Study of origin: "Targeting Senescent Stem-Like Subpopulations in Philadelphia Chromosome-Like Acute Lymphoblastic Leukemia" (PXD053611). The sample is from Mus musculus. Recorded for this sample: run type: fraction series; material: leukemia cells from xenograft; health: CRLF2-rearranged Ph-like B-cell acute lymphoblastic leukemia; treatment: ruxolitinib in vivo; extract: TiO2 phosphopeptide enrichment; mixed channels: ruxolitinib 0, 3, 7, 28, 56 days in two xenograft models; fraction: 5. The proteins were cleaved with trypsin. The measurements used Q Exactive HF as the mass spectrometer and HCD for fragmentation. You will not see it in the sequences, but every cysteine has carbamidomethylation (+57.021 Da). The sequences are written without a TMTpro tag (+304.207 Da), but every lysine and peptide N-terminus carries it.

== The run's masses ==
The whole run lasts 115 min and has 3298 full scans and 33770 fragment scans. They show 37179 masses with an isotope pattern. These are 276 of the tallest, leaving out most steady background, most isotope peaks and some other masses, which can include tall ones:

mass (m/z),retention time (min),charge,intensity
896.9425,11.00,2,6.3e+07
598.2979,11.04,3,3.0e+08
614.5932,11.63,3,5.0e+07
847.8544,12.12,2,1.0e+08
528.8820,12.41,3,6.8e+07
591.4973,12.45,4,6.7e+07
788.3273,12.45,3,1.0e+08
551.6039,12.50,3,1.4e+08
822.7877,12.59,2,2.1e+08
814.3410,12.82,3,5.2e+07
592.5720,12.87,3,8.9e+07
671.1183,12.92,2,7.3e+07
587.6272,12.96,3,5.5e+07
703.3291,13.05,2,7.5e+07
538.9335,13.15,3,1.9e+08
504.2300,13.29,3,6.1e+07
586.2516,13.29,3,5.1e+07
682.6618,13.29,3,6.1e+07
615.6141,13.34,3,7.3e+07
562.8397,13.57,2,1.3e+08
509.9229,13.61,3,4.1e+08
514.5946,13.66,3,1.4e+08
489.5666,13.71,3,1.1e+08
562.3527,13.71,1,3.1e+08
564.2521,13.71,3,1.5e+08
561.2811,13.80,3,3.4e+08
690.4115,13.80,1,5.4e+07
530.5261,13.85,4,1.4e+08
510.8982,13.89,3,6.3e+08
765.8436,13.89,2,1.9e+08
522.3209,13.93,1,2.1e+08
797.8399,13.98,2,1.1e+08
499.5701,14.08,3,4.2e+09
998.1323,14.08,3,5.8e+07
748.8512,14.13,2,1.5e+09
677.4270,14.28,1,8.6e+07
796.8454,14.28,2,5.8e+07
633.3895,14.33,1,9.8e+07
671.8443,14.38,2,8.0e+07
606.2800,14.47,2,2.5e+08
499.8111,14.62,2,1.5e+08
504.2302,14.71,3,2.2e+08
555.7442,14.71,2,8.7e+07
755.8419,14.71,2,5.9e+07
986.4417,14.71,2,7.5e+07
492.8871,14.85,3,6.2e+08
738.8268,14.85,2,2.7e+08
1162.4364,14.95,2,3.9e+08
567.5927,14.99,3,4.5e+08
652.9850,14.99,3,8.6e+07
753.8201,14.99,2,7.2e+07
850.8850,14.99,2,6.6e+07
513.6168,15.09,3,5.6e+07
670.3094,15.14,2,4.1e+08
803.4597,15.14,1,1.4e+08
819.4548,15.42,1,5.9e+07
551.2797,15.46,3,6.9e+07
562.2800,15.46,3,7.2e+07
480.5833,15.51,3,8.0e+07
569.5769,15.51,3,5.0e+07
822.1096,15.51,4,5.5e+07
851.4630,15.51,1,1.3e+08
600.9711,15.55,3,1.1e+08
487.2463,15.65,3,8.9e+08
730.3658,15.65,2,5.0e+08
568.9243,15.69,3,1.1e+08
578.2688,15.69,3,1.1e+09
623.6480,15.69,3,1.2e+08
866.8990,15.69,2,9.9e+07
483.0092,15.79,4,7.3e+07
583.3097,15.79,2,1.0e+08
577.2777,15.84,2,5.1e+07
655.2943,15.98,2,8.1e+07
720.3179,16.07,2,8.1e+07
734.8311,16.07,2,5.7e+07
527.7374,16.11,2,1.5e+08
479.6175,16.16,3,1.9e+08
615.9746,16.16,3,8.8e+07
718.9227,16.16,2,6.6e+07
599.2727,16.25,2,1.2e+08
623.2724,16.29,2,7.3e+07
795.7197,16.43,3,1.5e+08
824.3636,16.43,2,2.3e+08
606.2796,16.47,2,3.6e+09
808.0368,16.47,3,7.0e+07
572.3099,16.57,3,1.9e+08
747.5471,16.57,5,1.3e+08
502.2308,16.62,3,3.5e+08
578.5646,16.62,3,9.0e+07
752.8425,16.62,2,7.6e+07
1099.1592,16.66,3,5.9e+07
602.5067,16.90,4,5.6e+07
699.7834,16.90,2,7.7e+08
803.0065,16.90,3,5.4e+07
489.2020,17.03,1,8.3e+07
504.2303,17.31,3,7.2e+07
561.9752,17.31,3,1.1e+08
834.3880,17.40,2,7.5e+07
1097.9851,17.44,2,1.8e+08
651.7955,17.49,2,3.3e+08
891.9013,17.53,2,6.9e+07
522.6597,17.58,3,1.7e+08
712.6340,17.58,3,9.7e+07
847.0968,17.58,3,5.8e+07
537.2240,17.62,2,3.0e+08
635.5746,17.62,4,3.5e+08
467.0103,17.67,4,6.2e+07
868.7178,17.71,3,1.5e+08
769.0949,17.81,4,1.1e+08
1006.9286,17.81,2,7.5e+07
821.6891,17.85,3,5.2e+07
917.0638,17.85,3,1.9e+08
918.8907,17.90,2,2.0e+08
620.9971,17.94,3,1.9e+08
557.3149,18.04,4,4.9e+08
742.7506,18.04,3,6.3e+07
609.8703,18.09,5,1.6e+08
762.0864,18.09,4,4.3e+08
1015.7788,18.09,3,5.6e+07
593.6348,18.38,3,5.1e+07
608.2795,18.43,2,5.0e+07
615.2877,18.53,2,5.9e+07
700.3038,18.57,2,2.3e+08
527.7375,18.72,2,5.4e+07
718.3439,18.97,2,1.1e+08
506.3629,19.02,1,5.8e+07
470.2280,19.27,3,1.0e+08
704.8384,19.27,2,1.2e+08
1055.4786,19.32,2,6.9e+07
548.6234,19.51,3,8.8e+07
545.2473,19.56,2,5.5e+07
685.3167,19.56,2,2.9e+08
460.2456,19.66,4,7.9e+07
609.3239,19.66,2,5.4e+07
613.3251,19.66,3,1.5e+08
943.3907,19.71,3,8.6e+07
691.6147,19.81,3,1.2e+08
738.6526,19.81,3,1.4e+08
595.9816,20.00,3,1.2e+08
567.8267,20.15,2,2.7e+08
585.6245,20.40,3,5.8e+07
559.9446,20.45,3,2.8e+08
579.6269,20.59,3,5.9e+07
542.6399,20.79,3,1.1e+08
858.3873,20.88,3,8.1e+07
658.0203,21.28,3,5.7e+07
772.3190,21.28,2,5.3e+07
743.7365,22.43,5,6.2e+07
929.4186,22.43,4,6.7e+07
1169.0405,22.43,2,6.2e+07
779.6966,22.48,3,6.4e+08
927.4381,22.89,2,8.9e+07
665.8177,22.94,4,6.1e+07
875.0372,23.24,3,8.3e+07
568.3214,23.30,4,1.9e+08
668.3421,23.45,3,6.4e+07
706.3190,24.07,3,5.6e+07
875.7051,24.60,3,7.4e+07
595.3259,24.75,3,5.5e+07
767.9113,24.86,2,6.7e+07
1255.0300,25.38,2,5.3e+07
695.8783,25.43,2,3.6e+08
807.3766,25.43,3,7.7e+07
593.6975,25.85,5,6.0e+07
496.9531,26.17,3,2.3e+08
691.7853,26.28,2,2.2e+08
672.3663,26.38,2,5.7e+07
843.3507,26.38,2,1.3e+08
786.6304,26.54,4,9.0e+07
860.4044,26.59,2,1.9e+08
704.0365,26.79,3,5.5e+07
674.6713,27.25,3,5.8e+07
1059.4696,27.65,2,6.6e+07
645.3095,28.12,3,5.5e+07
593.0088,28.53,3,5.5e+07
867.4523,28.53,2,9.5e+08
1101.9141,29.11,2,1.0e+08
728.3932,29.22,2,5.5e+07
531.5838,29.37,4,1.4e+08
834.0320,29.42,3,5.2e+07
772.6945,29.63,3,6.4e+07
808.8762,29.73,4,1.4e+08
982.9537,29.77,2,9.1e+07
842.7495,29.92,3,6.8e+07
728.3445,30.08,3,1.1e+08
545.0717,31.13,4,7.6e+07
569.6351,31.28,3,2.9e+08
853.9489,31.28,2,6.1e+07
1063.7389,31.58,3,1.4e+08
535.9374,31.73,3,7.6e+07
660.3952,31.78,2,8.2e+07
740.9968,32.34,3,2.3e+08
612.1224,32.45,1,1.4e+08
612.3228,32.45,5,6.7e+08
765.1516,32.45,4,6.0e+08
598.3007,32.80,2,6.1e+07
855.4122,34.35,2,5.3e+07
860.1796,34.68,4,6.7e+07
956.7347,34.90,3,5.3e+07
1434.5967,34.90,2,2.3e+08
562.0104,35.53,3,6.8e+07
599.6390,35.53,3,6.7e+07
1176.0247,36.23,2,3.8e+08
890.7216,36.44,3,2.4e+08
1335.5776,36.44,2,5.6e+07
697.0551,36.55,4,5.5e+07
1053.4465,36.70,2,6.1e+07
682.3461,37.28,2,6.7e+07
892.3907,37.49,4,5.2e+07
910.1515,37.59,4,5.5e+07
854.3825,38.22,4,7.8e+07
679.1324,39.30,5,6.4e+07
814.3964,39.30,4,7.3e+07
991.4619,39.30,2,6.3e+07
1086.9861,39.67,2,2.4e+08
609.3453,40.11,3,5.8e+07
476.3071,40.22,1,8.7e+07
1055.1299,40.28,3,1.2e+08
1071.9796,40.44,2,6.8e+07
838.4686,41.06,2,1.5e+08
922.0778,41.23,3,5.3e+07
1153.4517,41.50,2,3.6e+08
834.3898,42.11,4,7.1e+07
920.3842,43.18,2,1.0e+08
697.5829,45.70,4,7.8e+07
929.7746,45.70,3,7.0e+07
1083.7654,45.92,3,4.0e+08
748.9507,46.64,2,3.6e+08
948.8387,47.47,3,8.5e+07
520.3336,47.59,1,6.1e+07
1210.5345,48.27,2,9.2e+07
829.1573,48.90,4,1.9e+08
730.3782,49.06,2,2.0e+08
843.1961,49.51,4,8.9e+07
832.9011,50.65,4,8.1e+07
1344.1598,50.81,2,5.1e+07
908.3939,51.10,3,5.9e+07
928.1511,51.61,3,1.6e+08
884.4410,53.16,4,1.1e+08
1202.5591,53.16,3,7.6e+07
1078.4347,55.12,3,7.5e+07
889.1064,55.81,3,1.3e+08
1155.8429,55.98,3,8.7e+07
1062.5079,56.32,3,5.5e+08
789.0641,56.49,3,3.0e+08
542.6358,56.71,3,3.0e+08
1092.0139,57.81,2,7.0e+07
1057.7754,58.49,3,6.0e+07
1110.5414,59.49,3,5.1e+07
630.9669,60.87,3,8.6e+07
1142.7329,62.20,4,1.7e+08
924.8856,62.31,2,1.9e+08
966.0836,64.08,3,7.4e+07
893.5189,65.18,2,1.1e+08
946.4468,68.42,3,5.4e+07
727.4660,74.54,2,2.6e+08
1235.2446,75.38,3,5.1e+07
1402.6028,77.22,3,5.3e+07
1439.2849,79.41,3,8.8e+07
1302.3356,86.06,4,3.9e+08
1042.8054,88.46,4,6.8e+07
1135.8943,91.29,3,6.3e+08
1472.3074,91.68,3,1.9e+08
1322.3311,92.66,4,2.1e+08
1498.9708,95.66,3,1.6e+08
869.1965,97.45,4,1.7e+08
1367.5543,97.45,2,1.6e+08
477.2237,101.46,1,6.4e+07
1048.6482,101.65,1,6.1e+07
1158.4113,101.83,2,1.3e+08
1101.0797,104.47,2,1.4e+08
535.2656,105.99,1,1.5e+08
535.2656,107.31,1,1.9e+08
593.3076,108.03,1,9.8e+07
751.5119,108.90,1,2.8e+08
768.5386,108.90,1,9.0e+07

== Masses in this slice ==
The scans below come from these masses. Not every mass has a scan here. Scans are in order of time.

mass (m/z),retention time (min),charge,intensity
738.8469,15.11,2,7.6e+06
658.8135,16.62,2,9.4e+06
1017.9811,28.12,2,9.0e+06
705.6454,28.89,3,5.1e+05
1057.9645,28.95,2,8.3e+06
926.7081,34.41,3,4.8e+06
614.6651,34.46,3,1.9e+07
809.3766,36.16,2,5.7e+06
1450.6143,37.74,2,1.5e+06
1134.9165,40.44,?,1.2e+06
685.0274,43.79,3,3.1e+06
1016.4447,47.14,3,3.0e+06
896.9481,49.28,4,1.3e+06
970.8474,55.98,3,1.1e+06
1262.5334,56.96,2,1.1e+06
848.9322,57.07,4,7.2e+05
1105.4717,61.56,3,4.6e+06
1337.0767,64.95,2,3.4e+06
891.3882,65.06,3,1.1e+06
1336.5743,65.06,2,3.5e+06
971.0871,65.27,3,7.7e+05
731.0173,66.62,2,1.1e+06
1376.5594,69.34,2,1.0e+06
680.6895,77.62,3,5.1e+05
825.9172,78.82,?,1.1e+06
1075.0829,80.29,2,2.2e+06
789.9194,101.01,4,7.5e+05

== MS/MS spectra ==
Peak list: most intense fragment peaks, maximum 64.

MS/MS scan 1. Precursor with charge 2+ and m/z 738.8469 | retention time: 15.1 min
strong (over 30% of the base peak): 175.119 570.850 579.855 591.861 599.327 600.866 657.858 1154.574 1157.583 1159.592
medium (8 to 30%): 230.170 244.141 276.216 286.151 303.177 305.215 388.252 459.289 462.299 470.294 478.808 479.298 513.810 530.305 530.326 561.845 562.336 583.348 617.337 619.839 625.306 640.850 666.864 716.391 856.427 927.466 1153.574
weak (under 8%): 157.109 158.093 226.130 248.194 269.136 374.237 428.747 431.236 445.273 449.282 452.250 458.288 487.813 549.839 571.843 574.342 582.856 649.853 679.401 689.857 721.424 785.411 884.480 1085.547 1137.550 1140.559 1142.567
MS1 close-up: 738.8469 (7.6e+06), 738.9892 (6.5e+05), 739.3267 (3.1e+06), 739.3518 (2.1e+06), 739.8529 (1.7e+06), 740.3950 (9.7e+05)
Top hit: M[Oxidation]AAADS[Phospho]VQQR - fairly confident
Interpreted peaks: [(175.119, "y1"), (303.177, "y2"), (431.236, "y3"), (530.305, "y4"), (452.250, "b1"), (157.109, "y1-H2O"), (158.093, "y1-NH3"), (286.151, "y2-NH3"), (599.327, "y5-H3PO4"), (856.427, "y8-H3PO4"), (927.466, "y9-H3PO4"), (459.289, "b2-CH4SO"), (530.326, "b3-CH4SO"), (716.391, "b5-CH4SO"), (689.857, "precursor-H3PO4^2"), (305.215, "whole tag")]

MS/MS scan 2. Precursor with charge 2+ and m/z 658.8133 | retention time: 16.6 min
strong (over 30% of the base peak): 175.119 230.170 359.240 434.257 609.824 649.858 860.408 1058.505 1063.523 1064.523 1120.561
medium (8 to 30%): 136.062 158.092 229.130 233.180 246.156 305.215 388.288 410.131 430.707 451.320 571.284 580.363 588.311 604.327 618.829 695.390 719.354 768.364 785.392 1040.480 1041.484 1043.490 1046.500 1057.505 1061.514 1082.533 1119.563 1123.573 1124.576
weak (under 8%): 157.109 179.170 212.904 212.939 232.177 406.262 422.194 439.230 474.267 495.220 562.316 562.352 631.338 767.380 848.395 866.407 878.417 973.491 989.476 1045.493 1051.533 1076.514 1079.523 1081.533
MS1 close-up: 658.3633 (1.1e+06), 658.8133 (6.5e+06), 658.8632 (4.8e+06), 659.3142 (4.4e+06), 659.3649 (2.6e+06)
Top hit: EQS[Phospho]NDIAR - confident
Interpreted peaks: [(175.119, "y1"), (246.156, "y2"), (359.240, "y3"), (474.267, "y4"), (588.311, "y5"), (434.257, "b1"), (562.316, "b2"), (157.109, "y1-H2O"), (158.092, "y1-NH3"), (229.130, "y2-NH3"), (571.284, "y5-NH3"), (785.392, "y7-H3PO4"), (631.338, "b3-H3PO4"), (860.408, "b5-H3PO4"), (973.491, "b6-H3PO4"), (406.262, "a1"), (609.824, "precursor-H3PO4^2"), (305.215, "whole tag")]

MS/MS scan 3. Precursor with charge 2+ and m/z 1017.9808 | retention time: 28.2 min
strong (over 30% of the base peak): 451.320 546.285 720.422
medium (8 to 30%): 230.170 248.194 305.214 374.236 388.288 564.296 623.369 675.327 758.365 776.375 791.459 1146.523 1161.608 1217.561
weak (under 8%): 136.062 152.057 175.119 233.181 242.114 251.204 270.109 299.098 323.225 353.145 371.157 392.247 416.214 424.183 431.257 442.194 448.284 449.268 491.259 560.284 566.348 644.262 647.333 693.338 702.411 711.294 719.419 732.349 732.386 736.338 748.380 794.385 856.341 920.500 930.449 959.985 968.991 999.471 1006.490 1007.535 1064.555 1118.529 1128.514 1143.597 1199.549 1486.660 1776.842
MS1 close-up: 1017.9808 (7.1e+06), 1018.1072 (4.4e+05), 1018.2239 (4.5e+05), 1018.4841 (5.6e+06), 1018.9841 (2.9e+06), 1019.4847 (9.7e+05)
Top hit: SGDET[Phospho]PGSEAPGDK - fairly confident; alternatively S[Phospho]GDETPGSEAPGDK - doubtful
Interpreted peaks (first sequence): [(451.320, "y1"), (566.348, "y2"), (623.369, "y3"), (720.422, "y4"), (791.459, "y5"), (920.500, "y6"), (1007.535, "y7"), (1064.555, "y8"), (1161.608, "y9"), (736.338, "y11^2"), (392.247, "b1"), (449.268, "b2"), (564.296, "b3"), (693.338, "b4"), (702.411, "y4-H2O"), (1143.597, "y9-H2O"), (431.257, "b2-H2O"), (546.285, "b3-H2O"), (675.327, "b4-H2O"), (776.375, "b5-H3PO4"), (856.341, "b5-H2O"), (930.449, "b7-H3PO4"), (1146.523, "b9-H3PO4"), (1217.561, "b10-H3PO4"), (1486.660, "b13-H3PO4"), (968.991, "precursor-H3PO4^2"), (242.114, "int. PGS"), (270.109, "int. PGD"), (371.157, "int. PGSE"), (442.194, "int. PGSEA"), (305.214, "whole tag")]

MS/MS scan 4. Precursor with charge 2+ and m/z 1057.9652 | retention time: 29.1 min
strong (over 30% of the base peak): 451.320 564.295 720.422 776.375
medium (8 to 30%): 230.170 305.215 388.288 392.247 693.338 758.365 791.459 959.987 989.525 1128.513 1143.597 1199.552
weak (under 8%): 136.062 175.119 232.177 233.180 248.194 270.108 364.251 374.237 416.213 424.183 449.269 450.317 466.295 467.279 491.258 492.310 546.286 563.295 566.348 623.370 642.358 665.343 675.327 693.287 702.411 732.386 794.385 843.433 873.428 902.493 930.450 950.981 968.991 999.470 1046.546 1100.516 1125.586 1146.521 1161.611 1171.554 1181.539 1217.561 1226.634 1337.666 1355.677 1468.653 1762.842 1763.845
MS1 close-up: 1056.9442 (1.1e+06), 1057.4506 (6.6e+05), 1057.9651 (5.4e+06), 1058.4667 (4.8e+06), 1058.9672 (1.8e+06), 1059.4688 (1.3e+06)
Relative to scan 3, the neutral mass is about 79.97 Da heavier. Recurring here: scan 3's b2, b3, b4, y1, y2, y3, y4 and y5.
Top hit: SGDET[Phospho]PGS[Phospho]EAPGDK - confident
Interpreted peaks: [(451.320, "y1"), (566.348, "y2"), (623.370, "y3"), (720.422, "y4"), (791.459, "y5"), (392.247, "b1"), (449.269, "b2"), (564.295, "b3"), (693.338, "b4"), (702.411, "y4-H2O"), (902.493, "y6-H2O"), (989.525, "y7-H3PO4"), (1046.546, "y8-H3PO4"), (1143.597, "y9-H3PO4"), (546.286, "b3-H2O"), (675.327, "b4-H2O"), (776.375, "b5-H3PO4"), (873.428, "b6-H3PO4"), (930.450, "b7-H3PO4"), (364.251, "a1"), (665.343, "a4"), (270.108, "int. PGD"), (305.215, "whole tag")]

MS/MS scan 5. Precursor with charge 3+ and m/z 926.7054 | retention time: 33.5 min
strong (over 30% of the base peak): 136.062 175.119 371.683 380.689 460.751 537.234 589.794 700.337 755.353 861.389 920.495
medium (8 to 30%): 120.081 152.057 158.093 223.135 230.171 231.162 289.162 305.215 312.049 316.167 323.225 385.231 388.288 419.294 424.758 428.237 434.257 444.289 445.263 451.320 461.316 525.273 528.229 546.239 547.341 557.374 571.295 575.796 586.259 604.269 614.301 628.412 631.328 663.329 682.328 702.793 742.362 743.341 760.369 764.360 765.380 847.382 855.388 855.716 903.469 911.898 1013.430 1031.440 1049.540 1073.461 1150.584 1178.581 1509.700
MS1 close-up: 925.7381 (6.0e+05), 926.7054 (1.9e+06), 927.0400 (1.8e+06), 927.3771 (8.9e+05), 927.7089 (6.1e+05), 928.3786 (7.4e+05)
Top hit: RIACDEEFS[Phospho]DS[Phospho]EDEGEGGRR - confident
Interpreted peaks: [(175.119, "y1"), (445.263, "y4"), (223.135, "y4^2"), (631.328, "y6"), (316.167, "y6^2"), (760.369, "y7"), (380.689, "y7^2"), (461.316, "b1"), (231.162, "b1^2"), (323.225, "b3^2"), (920.495, "b5"), (460.751, "b5^2"), (1049.540, "b6"), (525.273, "b6^2"), (1178.581, "b7"), (589.794, "b7^2"), (663.329, "b8^2"), (158.093, "y1-NH3"), (428.237, "y4-NH3"), (614.301, "y6-NH3"), (742.362, "y7-H2O"), (743.341, "y7-NH3"), (371.683, "y7-H2O^2"), (1073.461, "y10-H3PO4"), (537.234, "y10-H3PO4^2"), (557.374, "b2-NH3"), (628.412, "b3-NH3"), (903.469, "b5-NH3"), (1509.700, "b10-H3PO4"), (755.353, "b10-H3PO4^2"), (1150.584, "a7"), (120.081, "F immonium"), (305.215, "whole tag")]

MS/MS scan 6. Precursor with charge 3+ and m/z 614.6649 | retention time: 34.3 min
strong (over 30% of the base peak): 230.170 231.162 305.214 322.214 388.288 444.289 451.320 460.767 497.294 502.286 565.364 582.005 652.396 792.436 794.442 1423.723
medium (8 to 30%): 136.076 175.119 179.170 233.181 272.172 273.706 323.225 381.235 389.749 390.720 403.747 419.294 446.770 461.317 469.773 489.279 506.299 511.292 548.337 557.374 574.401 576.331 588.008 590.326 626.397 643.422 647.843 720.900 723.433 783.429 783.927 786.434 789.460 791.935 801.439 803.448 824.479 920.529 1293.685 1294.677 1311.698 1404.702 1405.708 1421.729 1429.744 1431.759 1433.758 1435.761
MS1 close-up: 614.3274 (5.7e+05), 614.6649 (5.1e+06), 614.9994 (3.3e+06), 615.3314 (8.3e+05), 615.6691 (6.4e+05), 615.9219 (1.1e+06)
Top hit: RLS[Phospho]YNTASNK - confident
Interpreted peaks: [(451.320, "y1"), (565.364, "y2"), (652.396, "y3"), (723.433, "y4"), (824.479, "y5"), (461.317, "b1"), (231.162, "b1^2"), (574.401, "b2"), (548.337, "y2-NH3"), (557.374, "b2-NH3"), (643.422, "b3-H3PO4"), (322.214, "b3-H3PO4^2"), (403.747, "b4-H3PO4^2"), (920.529, "b5-H3PO4"), (460.767, "b5-H3PO4^2"), (511.292, "b6-H3PO4^2"), (590.326, "b8-H3PO4^2"), (1293.685, "b9-H3PO4"), (582.005, "precursor-H3PO4^3"), (136.076, "Y immonium"), (305.214, "whole tag")]

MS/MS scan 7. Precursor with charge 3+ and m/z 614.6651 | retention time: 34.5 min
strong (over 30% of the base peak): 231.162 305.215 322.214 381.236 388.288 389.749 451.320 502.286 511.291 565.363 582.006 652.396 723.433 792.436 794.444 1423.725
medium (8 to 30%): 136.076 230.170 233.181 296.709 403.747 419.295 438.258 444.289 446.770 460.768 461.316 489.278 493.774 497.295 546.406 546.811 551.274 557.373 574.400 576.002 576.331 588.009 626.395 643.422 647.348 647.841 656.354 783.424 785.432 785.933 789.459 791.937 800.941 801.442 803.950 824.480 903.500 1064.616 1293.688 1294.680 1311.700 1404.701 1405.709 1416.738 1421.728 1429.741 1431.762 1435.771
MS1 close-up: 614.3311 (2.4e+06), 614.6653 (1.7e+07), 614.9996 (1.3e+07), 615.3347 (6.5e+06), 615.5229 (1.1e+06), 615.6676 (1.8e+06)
Same precursor as scan 6 and at about the same time. Shared peaks include scan 6's b1, b1^2, b2, y1, y2, y3, y4 and y5.
Top hit: RLS[Phospho]YNTASNK - confident
Interpreted peaks: [(451.320, "y1"), (565.363, "y2"), (652.396, "y3"), (723.433, "y4"), (824.480, "y5"), (461.316, "b1"), (231.162, "b1^2"), (574.400, "b2"), (557.373, "b2-NH3"), (643.422, "b3-H3PO4"), (322.214, "b3-H3PO4^2"), (403.747, "b4-H3PO4^2"), (460.768, "b5-H3PO4^2"), (511.291, "b6-H3PO4^2"), (551.274, "b6-H2O^2"), (546.811, "b7-H3PO4^2"), (1293.688, "b9-H3PO4"), (647.348, "b9-H3PO4^2"), (546.406, "a2"), (582.006, "precursor-H3PO4^3"), (136.076, "Y immonium"), (305.215, "whole tag")]

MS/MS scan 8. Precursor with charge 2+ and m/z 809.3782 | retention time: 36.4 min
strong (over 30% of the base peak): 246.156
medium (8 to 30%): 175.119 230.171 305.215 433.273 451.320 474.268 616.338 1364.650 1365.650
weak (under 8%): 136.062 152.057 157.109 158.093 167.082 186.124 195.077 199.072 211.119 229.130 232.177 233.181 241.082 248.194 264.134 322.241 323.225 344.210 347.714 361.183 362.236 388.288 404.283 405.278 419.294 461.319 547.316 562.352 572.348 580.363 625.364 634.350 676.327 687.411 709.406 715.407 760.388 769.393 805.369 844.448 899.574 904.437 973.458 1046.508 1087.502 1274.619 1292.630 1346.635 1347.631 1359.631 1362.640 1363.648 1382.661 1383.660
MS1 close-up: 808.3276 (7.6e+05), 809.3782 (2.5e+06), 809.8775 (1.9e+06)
Top hit: QNS[Phospho]VESDLDAR - confident
Interpreted peaks: [(175.119, "y1"), (246.156, "y2"), (361.183, "y3"), (474.268, "y4"), (676.327, "y6"), (805.369, "y7"), (904.437, "y8"), (433.273, "b1"), (547.316, "b2"), (157.109, "y1-H2O"), (158.093, "y1-NH3"), (229.130, "y2-NH3"), (973.458, "y9-H3PO4"), (1087.502, "y10-H3PO4"), (616.338, "b3-H3PO4"), (715.407, "b4-H3PO4"), (844.448, "b5-H3PO4"), (1046.508, "b7-H3PO4"), (1274.619, "b9-H3PO4"), (405.278, "a1"), (760.388, "precursor-H3PO4^2"), (305.215, "whole tag")]

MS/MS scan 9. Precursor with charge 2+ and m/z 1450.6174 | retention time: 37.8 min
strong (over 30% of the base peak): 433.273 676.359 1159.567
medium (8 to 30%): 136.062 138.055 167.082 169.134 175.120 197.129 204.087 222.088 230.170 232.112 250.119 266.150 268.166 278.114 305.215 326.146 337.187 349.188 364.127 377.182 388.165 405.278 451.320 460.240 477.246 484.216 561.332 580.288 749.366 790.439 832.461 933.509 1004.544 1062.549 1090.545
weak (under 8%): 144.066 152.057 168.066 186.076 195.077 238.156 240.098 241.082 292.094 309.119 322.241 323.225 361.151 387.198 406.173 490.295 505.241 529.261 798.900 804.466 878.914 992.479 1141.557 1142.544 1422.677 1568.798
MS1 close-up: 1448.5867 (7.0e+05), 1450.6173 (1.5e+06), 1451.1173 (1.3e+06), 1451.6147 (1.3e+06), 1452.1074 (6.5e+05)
Top hit: QGADREES[Phospho]PM[Oxidation]TGVCVQQS[Phospho]PVASS - fairly confident
Interpreted peaks: [(460.240, "y5"), (433.273, "b1"), (490.295, "b2"), (561.332, "b3"), (676.359, "b4"), (832.461, "b5"), (1090.545, "b7"), (529.261, "y6-H3PO4"), (1159.567, "b8-H3PO4"), (405.278, "a1"), (804.466, "a5"), (1062.549, "a7"), (268.166, "int. PVA"), (364.127, "int. S[Phospho]PV"), (388.165, "int. CVQ"), (305.215, "whole tag")]

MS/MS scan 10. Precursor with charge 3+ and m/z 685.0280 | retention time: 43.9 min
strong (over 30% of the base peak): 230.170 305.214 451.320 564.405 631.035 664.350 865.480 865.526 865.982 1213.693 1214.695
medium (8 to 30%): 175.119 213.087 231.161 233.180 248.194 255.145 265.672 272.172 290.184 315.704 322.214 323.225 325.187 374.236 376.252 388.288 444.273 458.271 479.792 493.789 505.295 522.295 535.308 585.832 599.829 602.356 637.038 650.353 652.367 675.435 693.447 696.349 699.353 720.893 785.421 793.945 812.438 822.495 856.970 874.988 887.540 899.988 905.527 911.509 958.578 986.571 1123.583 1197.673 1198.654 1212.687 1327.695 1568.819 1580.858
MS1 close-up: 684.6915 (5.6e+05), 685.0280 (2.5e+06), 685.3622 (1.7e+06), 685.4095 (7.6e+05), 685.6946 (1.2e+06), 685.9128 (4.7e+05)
Top hit: no peptide assigned

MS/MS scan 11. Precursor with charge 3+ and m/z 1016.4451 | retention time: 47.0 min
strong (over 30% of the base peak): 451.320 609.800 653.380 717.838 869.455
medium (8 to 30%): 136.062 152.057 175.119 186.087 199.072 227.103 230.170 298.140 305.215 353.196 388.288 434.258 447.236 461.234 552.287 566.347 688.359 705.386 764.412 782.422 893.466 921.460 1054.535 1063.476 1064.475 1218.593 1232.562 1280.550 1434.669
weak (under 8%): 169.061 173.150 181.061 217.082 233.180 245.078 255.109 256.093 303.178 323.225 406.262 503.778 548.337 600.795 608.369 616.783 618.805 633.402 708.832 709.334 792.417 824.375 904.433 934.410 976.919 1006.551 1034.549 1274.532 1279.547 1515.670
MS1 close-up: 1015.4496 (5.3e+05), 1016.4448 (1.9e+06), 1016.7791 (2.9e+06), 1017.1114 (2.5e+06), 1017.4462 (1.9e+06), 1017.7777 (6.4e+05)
Top hit: ERDGEQS[Phospho]PNVSLMQRMS[Phospho]DM[Oxidation]LSR as its M+1 isotope - doubtful; alternatively ERDGEQS[Phospho]PNVSLMQRM[Oxidation]S[Phospho]DMLSR as its M+1 isotope - doubtful; alternatively ERDGEQS[Phospho]PNVSLM[Oxidation]QRMS[Phospho]DMLSR as its M+1 isotope - doubtful; alternatively ERDGEQS[Phospho]PNVS[Phospho]LM[Oxidation]QRMSDMLSR as its M+1 isotope - doubtful
Interpreted peaks (first sequence): [(175.119, "y1"), (434.258, "b1"), (705.386, "b3"), (353.196, "b3^2"), (688.359, "b3-NH3"), (406.262, "a1"), (305.215, "whole tag")]

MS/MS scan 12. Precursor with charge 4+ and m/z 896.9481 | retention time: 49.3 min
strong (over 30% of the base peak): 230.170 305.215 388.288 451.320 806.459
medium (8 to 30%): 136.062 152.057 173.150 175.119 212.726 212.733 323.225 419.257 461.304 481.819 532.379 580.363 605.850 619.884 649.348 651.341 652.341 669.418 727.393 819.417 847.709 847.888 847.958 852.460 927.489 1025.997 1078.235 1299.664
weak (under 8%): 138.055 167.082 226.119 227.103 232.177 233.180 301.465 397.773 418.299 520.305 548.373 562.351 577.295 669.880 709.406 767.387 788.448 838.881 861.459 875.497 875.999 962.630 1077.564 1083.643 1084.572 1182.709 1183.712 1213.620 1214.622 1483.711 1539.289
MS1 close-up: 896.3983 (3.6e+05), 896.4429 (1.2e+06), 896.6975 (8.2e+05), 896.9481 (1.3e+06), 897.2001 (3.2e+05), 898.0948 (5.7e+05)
Top hit: NTEKEQDS[Phospho]DVS[Phospho]EDVKPEEK as its M+2 isotope - confident
Interpreted peaks: [(451.320, "y1"), (580.363, "y2"), (709.406, "y3"), (806.459, "y4"), (619.884, "y5^2"), (669.418, "y6^2"), (419.257, "b1"), (520.305, "b2"), (649.348, "b3"), (605.850, "b5^2"), (669.880, "b6^2"), (727.393, "b7^2"), (562.351, "y2-H2O"), (788.448, "y4-H2O"), (875.497, "y10-H3PO4^2"), (819.417, "b9-H3PO4^2"), (305.215, "whole tag"), (875.999, "y10-H3PO4^2 iso1")]

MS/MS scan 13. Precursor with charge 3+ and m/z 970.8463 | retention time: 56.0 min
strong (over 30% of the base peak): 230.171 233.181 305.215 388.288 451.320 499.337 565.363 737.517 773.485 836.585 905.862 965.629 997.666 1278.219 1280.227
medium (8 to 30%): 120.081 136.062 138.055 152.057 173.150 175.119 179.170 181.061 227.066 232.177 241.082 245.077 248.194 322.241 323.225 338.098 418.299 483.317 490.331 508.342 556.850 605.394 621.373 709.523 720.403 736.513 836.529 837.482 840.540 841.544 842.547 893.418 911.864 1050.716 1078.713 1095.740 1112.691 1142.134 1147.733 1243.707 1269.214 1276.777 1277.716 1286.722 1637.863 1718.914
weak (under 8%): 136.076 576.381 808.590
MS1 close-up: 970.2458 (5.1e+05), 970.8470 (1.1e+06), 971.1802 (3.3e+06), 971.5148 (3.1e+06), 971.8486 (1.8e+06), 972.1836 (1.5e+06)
Top hit: DIKEM[Oxidation]S[Phospho]EEMDKNK as its M+1 isotope - doubtful; alternatively DIKEMS[Phospho]EEM[Oxidation]DKNK as its M+1 isotope - doubtful
Interpreted peaks (first sequence): [(451.320, "y1"), (565.363, "y2"), (997.666, "y3"), (499.337, "y3^2"), (1112.691, "y4"), (556.850, "y4^2"), (965.629, "b3"), (483.317, "b3^2"), (305.215, "whole tag")]

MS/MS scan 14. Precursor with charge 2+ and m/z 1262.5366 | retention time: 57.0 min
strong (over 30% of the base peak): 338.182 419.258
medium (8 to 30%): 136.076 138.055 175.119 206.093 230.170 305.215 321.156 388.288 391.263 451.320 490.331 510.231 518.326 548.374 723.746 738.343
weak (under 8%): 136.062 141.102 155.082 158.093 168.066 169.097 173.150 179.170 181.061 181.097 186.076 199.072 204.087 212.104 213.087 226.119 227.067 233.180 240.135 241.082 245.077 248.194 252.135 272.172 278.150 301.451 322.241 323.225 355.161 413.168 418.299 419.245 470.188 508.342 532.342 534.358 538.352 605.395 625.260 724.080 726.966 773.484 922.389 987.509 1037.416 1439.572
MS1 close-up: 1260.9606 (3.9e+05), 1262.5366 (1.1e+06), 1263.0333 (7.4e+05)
Top hit: NVPQEDICEDS[Phospho]DIDGDYR - confident
Interpreted peaks: [(175.119, "y1"), (338.182, "y2"), (510.231, "y4"), (625.260, "y5"), (738.343, "y6"), (419.258, "b1"), (518.326, "b2"), (987.509, "b6"), (158.093, "y1-NH3"), (321.156, "y2-NH3"), (922.389, "y8-H3PO4"), (1037.416, "y9-H3PO4"), (1439.572, "y12-H3PO4"), (391.263, "a1"), (490.331, "a2"), (226.119, "int. PQ"), (227.067, "int. ED-H2O"), (245.077, "int. ED"), (355.161, "int. PQE"), (470.188, "int. PQED"), (136.076, "Y immonium"), (305.215, "whole tag")]

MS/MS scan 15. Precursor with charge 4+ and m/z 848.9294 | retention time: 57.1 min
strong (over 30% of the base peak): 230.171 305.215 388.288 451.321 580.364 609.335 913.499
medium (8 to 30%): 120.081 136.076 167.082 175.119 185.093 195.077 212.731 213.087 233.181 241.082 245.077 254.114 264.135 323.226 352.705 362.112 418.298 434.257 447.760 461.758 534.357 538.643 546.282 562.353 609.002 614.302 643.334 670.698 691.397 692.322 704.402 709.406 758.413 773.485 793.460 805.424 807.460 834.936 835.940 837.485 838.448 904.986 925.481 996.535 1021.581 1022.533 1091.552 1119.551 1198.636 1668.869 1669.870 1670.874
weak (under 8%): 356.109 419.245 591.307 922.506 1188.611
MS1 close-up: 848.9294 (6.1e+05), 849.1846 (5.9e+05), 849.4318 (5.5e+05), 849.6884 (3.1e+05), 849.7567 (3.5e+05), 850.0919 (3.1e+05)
Top hit: RNEAFVCKPDPSPPS[Phospho]PSEEEK - fairly confident
Interpreted peaks: [(451.321, "y1"), (580.364, "y2"), (709.406, "y3"), (838.448, "y4"), (925.481, "y5"), (1022.533, "y6"), (692.322, "y9^2"), (704.402, "b3"), (352.705, "b3^2"), (922.506, "b5"), (461.758, "b5^2"), (1021.581, "b6"), (591.307, "b7^2"), (807.460, "b8^2"), (538.643, "b8^3"), (913.499, "b10^2"), (609.335, "b10^3"), (670.698, "b12^3"), (562.353, "y2-H2O"), (691.397, "y3-H2O"), (1091.552, "y7-H3PO4"), (546.282, "y7-H3PO4^2"), (1188.611, "y8-H3PO4"), (643.334, "y9-H3PO4^2"), (758.413, "b4-NH3"), (904.986, "b10-NH3^2"), (996.535, "b12-H2O^2"), (167.082, "int. PS-H2O"), (185.093, "int. PS"), (213.087, "int. PD"), (362.112, "int. PPS[Phospho]"), (805.424, "int. CKPD"), (120.081, "F immonium"), (305.215, "whole tag")]

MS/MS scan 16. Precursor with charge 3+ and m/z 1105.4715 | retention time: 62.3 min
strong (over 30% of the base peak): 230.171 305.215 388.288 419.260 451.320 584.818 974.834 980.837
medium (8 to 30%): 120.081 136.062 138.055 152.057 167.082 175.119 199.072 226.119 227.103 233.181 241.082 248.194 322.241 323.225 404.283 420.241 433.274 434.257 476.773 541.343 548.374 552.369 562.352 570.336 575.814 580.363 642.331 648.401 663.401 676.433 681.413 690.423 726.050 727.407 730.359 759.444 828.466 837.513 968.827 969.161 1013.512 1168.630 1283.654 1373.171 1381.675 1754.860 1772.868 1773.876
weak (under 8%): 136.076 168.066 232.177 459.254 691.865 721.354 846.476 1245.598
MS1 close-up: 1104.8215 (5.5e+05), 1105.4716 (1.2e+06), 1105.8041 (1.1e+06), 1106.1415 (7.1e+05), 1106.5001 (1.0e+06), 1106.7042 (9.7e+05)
Top hit: QTRS[Phospho]SGS[Phospho]ET[Phospho]EQVVDFS[Phospho]DRETK - tentative; alternatively QTRSS[Phospho]GS[Phospho]ET[Phospho]EQVVDFS[Phospho]DRETK - doubtful; alternatively QTRS[Phospho]S[Phospho]GS[Phospho]ETEQVVDFS[Phospho]DRETK - doubtful; alternatively QTRS[Phospho]S[Phospho]GSET[Phospho]EQVVDFS[Phospho]DRETK - doubtful
Interpreted peaks (first sequence): [(451.320, "y1"), (552.369, "y2"), (681.413, "y3"), (837.513, "y4"), (419.260, "y4^2"), (476.773, "y5^2"), (433.274, "b1"), (690.423, "b3"), (663.401, "y3-H2O"), (1168.630, "y7-H3PO4"), (584.818, "y7-H3PO4^2"), (1283.654, "y8-H3PO4"), (642.331, "y8-H3PO4^2"), (691.865, "y9-H3PO4^2"), (759.444, "b4-H3PO4"), (846.476, "b5-H3PO4"), (120.081, "F immonium"), (305.215, "whole tag")]

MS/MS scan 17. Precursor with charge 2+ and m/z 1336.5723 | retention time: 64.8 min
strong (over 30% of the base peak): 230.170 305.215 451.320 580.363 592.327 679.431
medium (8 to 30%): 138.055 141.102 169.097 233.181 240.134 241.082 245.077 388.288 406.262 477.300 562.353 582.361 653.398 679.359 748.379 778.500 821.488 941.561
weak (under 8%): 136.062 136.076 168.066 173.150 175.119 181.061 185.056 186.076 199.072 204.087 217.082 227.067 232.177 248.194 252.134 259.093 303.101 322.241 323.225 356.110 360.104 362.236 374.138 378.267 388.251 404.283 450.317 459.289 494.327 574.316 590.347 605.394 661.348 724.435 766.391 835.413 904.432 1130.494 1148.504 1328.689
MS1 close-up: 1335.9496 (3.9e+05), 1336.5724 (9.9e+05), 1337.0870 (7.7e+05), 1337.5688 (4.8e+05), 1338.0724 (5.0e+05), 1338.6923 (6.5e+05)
Top hit: TADSSS[Phospho]S[Phospho]EDEEEYVVEK - fairly confident
Interpreted peaks: [(451.320, "y1"), (580.363, "y2"), (679.431, "y3"), (778.500, "y4"), (941.561, "y5"), (1328.689, "y8"), (406.262, "b1"), (477.300, "b2"), (592.327, "b3"), (679.359, "b4"), (766.391, "b5"), (562.353, "y2-H2O"), (459.289, "b2-H2O"), (574.316, "b3-H2O"), (661.348, "b4-H2O"), (748.379, "b5-H2O"), (835.413, "b6-H3PO4"), (378.267, "a1"), (217.082, "int. ED-CO"), (227.067, "int. ED-H2O"), (241.082, "int. EE-H2O"), (245.077, "int. ED"), (259.093, "int. EE"), (136.076, "Y immonium"), (305.215, "whole tag")]

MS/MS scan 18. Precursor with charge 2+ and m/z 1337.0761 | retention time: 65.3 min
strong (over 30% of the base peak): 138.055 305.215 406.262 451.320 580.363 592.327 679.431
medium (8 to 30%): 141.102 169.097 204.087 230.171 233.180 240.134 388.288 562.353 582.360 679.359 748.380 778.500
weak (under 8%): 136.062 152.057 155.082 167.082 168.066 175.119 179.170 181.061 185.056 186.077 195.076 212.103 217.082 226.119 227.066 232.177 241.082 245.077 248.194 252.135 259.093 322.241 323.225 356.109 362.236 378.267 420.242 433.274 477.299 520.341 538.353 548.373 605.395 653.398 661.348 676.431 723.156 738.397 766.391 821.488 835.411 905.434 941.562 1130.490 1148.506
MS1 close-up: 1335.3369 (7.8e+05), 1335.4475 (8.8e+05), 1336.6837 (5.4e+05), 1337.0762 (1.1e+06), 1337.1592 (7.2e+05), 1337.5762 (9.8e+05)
Top hit: TADSSS[Phospho]S[Phospho]EDEEEYVVEK as its M+1 isotope - fairly confident; alternatively TADSS[Phospho]SS[Phospho]EDEEEYVVEK as its M+1 isotope - doubtful
Interpreted peaks (first sequence): [(451.320, "y1"), (580.363, "y2"), (679.431, "y3"), (778.500, "y4"), (941.562, "y5"), (406.262, "b1"), (477.299, "b2"), (592.327, "b3"), (679.359, "b4"), (766.391, "b5"), (562.353, "y2-H2O"), (661.348, "b4-H2O"), (748.380, "b5-H2O"), (835.411, "b6-H3PO4"), (378.267, "a1"), (738.397, "a5"), (217.082, "int. ED-CO"), (227.066, "int. ED-H2O"), (241.082, "int. EE-H2O"), (245.077, "int. ED"), (259.093, "int. EE"), (305.215, "whole tag")]

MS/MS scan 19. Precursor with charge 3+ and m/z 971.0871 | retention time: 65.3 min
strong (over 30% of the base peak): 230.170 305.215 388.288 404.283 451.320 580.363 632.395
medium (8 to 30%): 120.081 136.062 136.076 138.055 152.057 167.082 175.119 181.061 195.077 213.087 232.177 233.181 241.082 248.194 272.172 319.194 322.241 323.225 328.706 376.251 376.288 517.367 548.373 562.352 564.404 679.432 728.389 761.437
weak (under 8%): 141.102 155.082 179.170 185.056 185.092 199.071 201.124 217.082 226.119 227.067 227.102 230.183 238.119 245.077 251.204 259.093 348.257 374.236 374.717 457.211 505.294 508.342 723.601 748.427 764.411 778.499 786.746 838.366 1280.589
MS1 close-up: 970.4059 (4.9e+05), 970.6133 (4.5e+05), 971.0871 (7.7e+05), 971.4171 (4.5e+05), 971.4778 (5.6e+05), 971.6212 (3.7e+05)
Top hit: VLDEEGS[Phospho]EREFEEDS[Phospho]DEK as its M+1 isotope - fairly confident
Interpreted peaks: [(451.320, "y1"), (580.363, "y2"), (404.283, "b1"), (517.367, "b2"), (632.395, "b3"), (761.437, "b4"), (562.352, "y2-H2O"), (764.411, "y4-H3PO4"), (376.288, "a1"), (120.081, "F immonium"), (305.215, "whole tag")]

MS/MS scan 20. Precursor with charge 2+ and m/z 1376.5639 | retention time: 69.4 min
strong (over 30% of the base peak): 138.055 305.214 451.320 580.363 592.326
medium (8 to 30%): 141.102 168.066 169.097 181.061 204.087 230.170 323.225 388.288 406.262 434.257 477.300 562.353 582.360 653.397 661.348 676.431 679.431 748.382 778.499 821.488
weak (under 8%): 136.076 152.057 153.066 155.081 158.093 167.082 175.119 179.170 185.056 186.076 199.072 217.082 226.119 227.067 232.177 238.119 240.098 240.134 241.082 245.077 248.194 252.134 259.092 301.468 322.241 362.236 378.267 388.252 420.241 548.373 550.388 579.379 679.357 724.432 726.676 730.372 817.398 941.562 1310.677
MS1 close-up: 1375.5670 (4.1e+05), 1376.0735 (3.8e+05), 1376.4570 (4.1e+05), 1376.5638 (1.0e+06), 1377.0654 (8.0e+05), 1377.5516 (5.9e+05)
Relative to scan 17, the neutral mass is about 79.98 Da heavier. Shared peaks include scan 17's b2, b3, b4, y1, y2, y3, y4 and y5.
Top hit: TADSS[Phospho]S[Phospho]S[Phospho]EDEEEYVVEK - leaning
Interpreted peaks: [(451.320, "y1"), (580.363, "y2"), (679.431, "y3"), (778.499, "y4"), (941.562, "y5"), (406.262, "b1"), (477.300, "b2"), (592.326, "b3"), (679.357, "b4"), (562.353, "y2-H2O"), (1310.677, "y8-H2O"), (661.348, "b4-H2O"), (748.382, "b5-H3PO4"), (378.267, "a1"), (217.082, "int. ED-CO"), (227.067, "int. ED-H2O"), (241.082, "int. EE-H2O"), (245.077, "int. ED"), (259.092, "int. EE"), (136.076, "Y immonium"), (305.214, "whole tag")]

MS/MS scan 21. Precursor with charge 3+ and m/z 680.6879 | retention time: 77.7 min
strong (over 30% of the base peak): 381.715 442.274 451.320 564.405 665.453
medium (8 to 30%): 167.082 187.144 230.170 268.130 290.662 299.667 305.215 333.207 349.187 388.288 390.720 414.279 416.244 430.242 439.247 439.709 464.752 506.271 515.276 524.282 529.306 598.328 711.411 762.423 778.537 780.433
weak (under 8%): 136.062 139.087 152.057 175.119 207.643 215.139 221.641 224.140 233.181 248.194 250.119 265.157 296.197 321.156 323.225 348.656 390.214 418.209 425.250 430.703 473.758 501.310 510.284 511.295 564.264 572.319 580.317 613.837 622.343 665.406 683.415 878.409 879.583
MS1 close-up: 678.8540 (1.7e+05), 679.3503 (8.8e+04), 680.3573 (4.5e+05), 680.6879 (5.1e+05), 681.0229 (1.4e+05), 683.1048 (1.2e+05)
Top hit: HSS[Phospho]IS[Phospho]PSTLTLK as its M+1 isotope - fairly confident
Interpreted peaks: [(451.320, "y1"), (564.405, "y2"), (665.453, "y3"), (778.537, "y4"), (879.583, "y5"), (442.274, "b1"), (221.641, "b1^2"), (529.306, "b2"), (265.157, "b2^2"), (348.656, "b3^2"), (511.295, "b2-H2O"), (598.328, "b3-H3PO4"), (299.667, "b3-H3PO4^2"), (711.411, "b4-H3PO4"), (878.409, "b5-H3PO4"), (439.709, "b5-H3PO4^2"), (414.279, "a1"), (501.310, "a2"), (187.144, "int. TL-CO"), (215.139, "int. TL"), (305.215, "whole tag")]

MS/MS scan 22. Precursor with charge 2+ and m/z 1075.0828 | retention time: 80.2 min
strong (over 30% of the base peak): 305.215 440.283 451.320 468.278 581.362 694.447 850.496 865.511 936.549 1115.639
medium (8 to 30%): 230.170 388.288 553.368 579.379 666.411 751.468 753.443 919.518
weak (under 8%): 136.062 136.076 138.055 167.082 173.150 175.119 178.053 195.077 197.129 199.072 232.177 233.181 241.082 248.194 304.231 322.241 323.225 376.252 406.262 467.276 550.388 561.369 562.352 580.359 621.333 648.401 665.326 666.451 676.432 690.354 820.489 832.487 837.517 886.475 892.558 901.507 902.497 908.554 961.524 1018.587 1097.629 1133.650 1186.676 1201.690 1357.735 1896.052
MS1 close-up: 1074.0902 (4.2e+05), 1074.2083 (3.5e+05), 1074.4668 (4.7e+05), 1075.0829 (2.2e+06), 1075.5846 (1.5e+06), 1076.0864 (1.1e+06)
Top hit: YLLGNAPVS[Phospho]PSSQK - confident
Interpreted peaks: [(451.320, "y1"), (579.379, "y2"), (666.411, "y3"), (753.443, "y4"), (850.496, "y5"), (468.278, "b1"), (581.362, "b2"), (694.447, "b3"), (751.468, "b4"), (865.511, "b5"), (936.549, "b6"), (561.369, "y2-H2O"), (562.352, "y2-NH3"), (648.401, "y3-H2O"), (832.487, "y5-H2O"), (1018.587, "y7-H3PO4"), (1186.676, "y9-H3PO4"), (1357.735, "y11-H3PO4"), (676.432, "b3-H2O"), (919.518, "b6-NH3"), (1115.639, "b8-NH3"), (1201.690, "b9-H3PO4"), (440.283, "a1"), (553.368, "a2"), (666.451, "a3"), (837.517, "a5"), (908.554, "a6"), (197.129, "int. PV"), (136.076, "Y immonium"), (305.215, "whole tag")]

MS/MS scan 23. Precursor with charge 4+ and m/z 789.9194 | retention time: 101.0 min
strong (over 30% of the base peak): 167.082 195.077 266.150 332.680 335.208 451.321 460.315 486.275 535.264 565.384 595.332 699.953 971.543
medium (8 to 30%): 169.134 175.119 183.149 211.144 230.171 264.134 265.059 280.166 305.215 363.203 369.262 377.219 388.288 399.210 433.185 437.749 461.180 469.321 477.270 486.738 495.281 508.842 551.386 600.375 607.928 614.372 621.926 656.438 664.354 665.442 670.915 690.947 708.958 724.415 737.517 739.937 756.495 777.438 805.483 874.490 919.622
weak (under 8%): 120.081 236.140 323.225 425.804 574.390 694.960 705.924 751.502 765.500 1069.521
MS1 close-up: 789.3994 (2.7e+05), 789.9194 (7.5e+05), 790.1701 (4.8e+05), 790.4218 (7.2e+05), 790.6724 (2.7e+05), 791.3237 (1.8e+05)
Top hit: KLS[Phospho]PLISSLPS[Phospho]PVPPLS[Phospho]PVHSR - fairly confident
Interpreted peaks: [(175.119, "y1"), (399.210, "y3"), (595.332, "y5"), (486.738, "y8^2"), (1069.521, "y9"), (535.264, "y9^2"), (737.517, "b1"), (369.262, "b1^2"), (425.804, "b2^2"), (614.372, "b5^2"), (670.915, "b6^2"), (664.354, "y6-H3PO4"), (332.680, "y6-H3PO4^2"), (777.438, "y7-H3PO4"), (874.490, "y8-H3PO4"), (437.749, "y8-H3PO4^2"), (971.543, "y9-H3PO4"), (486.275, "y9-H3PO4^2"), (919.622, "b3-H3PO4"), (460.315, "b3-H3PO4^2"), (508.842, "b4-H3PO4^2"), (565.384, "b5-H3PO4^2"), (621.926, "b6-H3PO4^2"), (665.442, "b7-H3PO4^2"), (708.958, "b8-H3PO4^2"), (765.500, "b9-H3PO4^2"), (805.483, "b9-H2O^2"), (183.149, "int. PL-CO"), (211.144, "int. PL"), (265.059, "int. S[Phospho]P"), (461.180, "int. PS[Phospho]PV"), (305.215, "whole tag")]

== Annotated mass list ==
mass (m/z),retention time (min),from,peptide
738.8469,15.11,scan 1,M[Oxidation]AAADS[Phospho]VQQR
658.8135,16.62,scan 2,EQS[Phospho]NDIAR
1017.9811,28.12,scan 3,SGDET[Phospho]PGSEAPGDK (site uncertain)
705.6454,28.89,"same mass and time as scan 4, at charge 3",SGDET[Phospho]PGS[Phospho]EAPGDK
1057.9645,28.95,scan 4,SGDET[Phospho]PGS[Phospho]EAPGDK
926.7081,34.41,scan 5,RIACDEEFS[Phospho]DS[Phospho]EDEGEGGRR
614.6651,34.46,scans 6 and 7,RLS[Phospho]YNTASNK
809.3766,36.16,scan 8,QNS[Phospho]VESDLDAR
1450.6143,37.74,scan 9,QGADREES[Phospho]PM[Oxidation]TGVCVQQS[Phospho]PVASS
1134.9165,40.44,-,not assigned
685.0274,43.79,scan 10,not assigned
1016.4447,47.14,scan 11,ERDGEQS[Phospho]PNVSLMQRMS[Phospho]DM[Oxidation]LSR as its M+1 isotope (only a guess)
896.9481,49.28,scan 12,NTEKEQDS[Phospho]DVS[Phospho]EDVKPEEK as its M+2 isotope
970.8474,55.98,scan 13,DIKEM[Oxidation]S[Phospho]EEMDKNK as its M+1 isotope (only a guess)
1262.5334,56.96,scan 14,NVPQEDICEDS[Phospho]DIDGDYR
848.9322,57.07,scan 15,RNEAFVCKPDPSPPS[Phospho]PSEEEK
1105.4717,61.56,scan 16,QTRS[Phospho]SGS[Phospho]ET[Phospho]EQVVDFS[Phospho]DRETK (site uncertain)
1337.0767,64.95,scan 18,TADSSS[Phospho]S[Phospho]EDEEEYVVEK as its M+1 isotope (site uncertain)
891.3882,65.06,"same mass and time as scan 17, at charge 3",TADSSS[Phospho]S[Phospho]EDEEEYVVEK
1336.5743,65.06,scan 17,TADSSS[Phospho]S[Phospho]EDEEEYVVEK
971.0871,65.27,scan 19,VLDEEGS[Phospho]EREFEEDS[Phospho]DEK as its M+1 isotope
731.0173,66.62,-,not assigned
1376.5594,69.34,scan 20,TADSS[Phospho]S[Phospho]S[Phospho]EDEEEYVVEK (uncertain)
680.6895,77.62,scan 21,HSS[Phospho]IS[Phospho]PSTLTLK as its M+1 isotope
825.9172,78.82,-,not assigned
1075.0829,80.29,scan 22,YLLGNAPVS[Phospho]PSSQK
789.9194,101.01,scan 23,KLS[Phospho]PLISSLPS[Phospho]PVPPLS[Phospho]PVHSR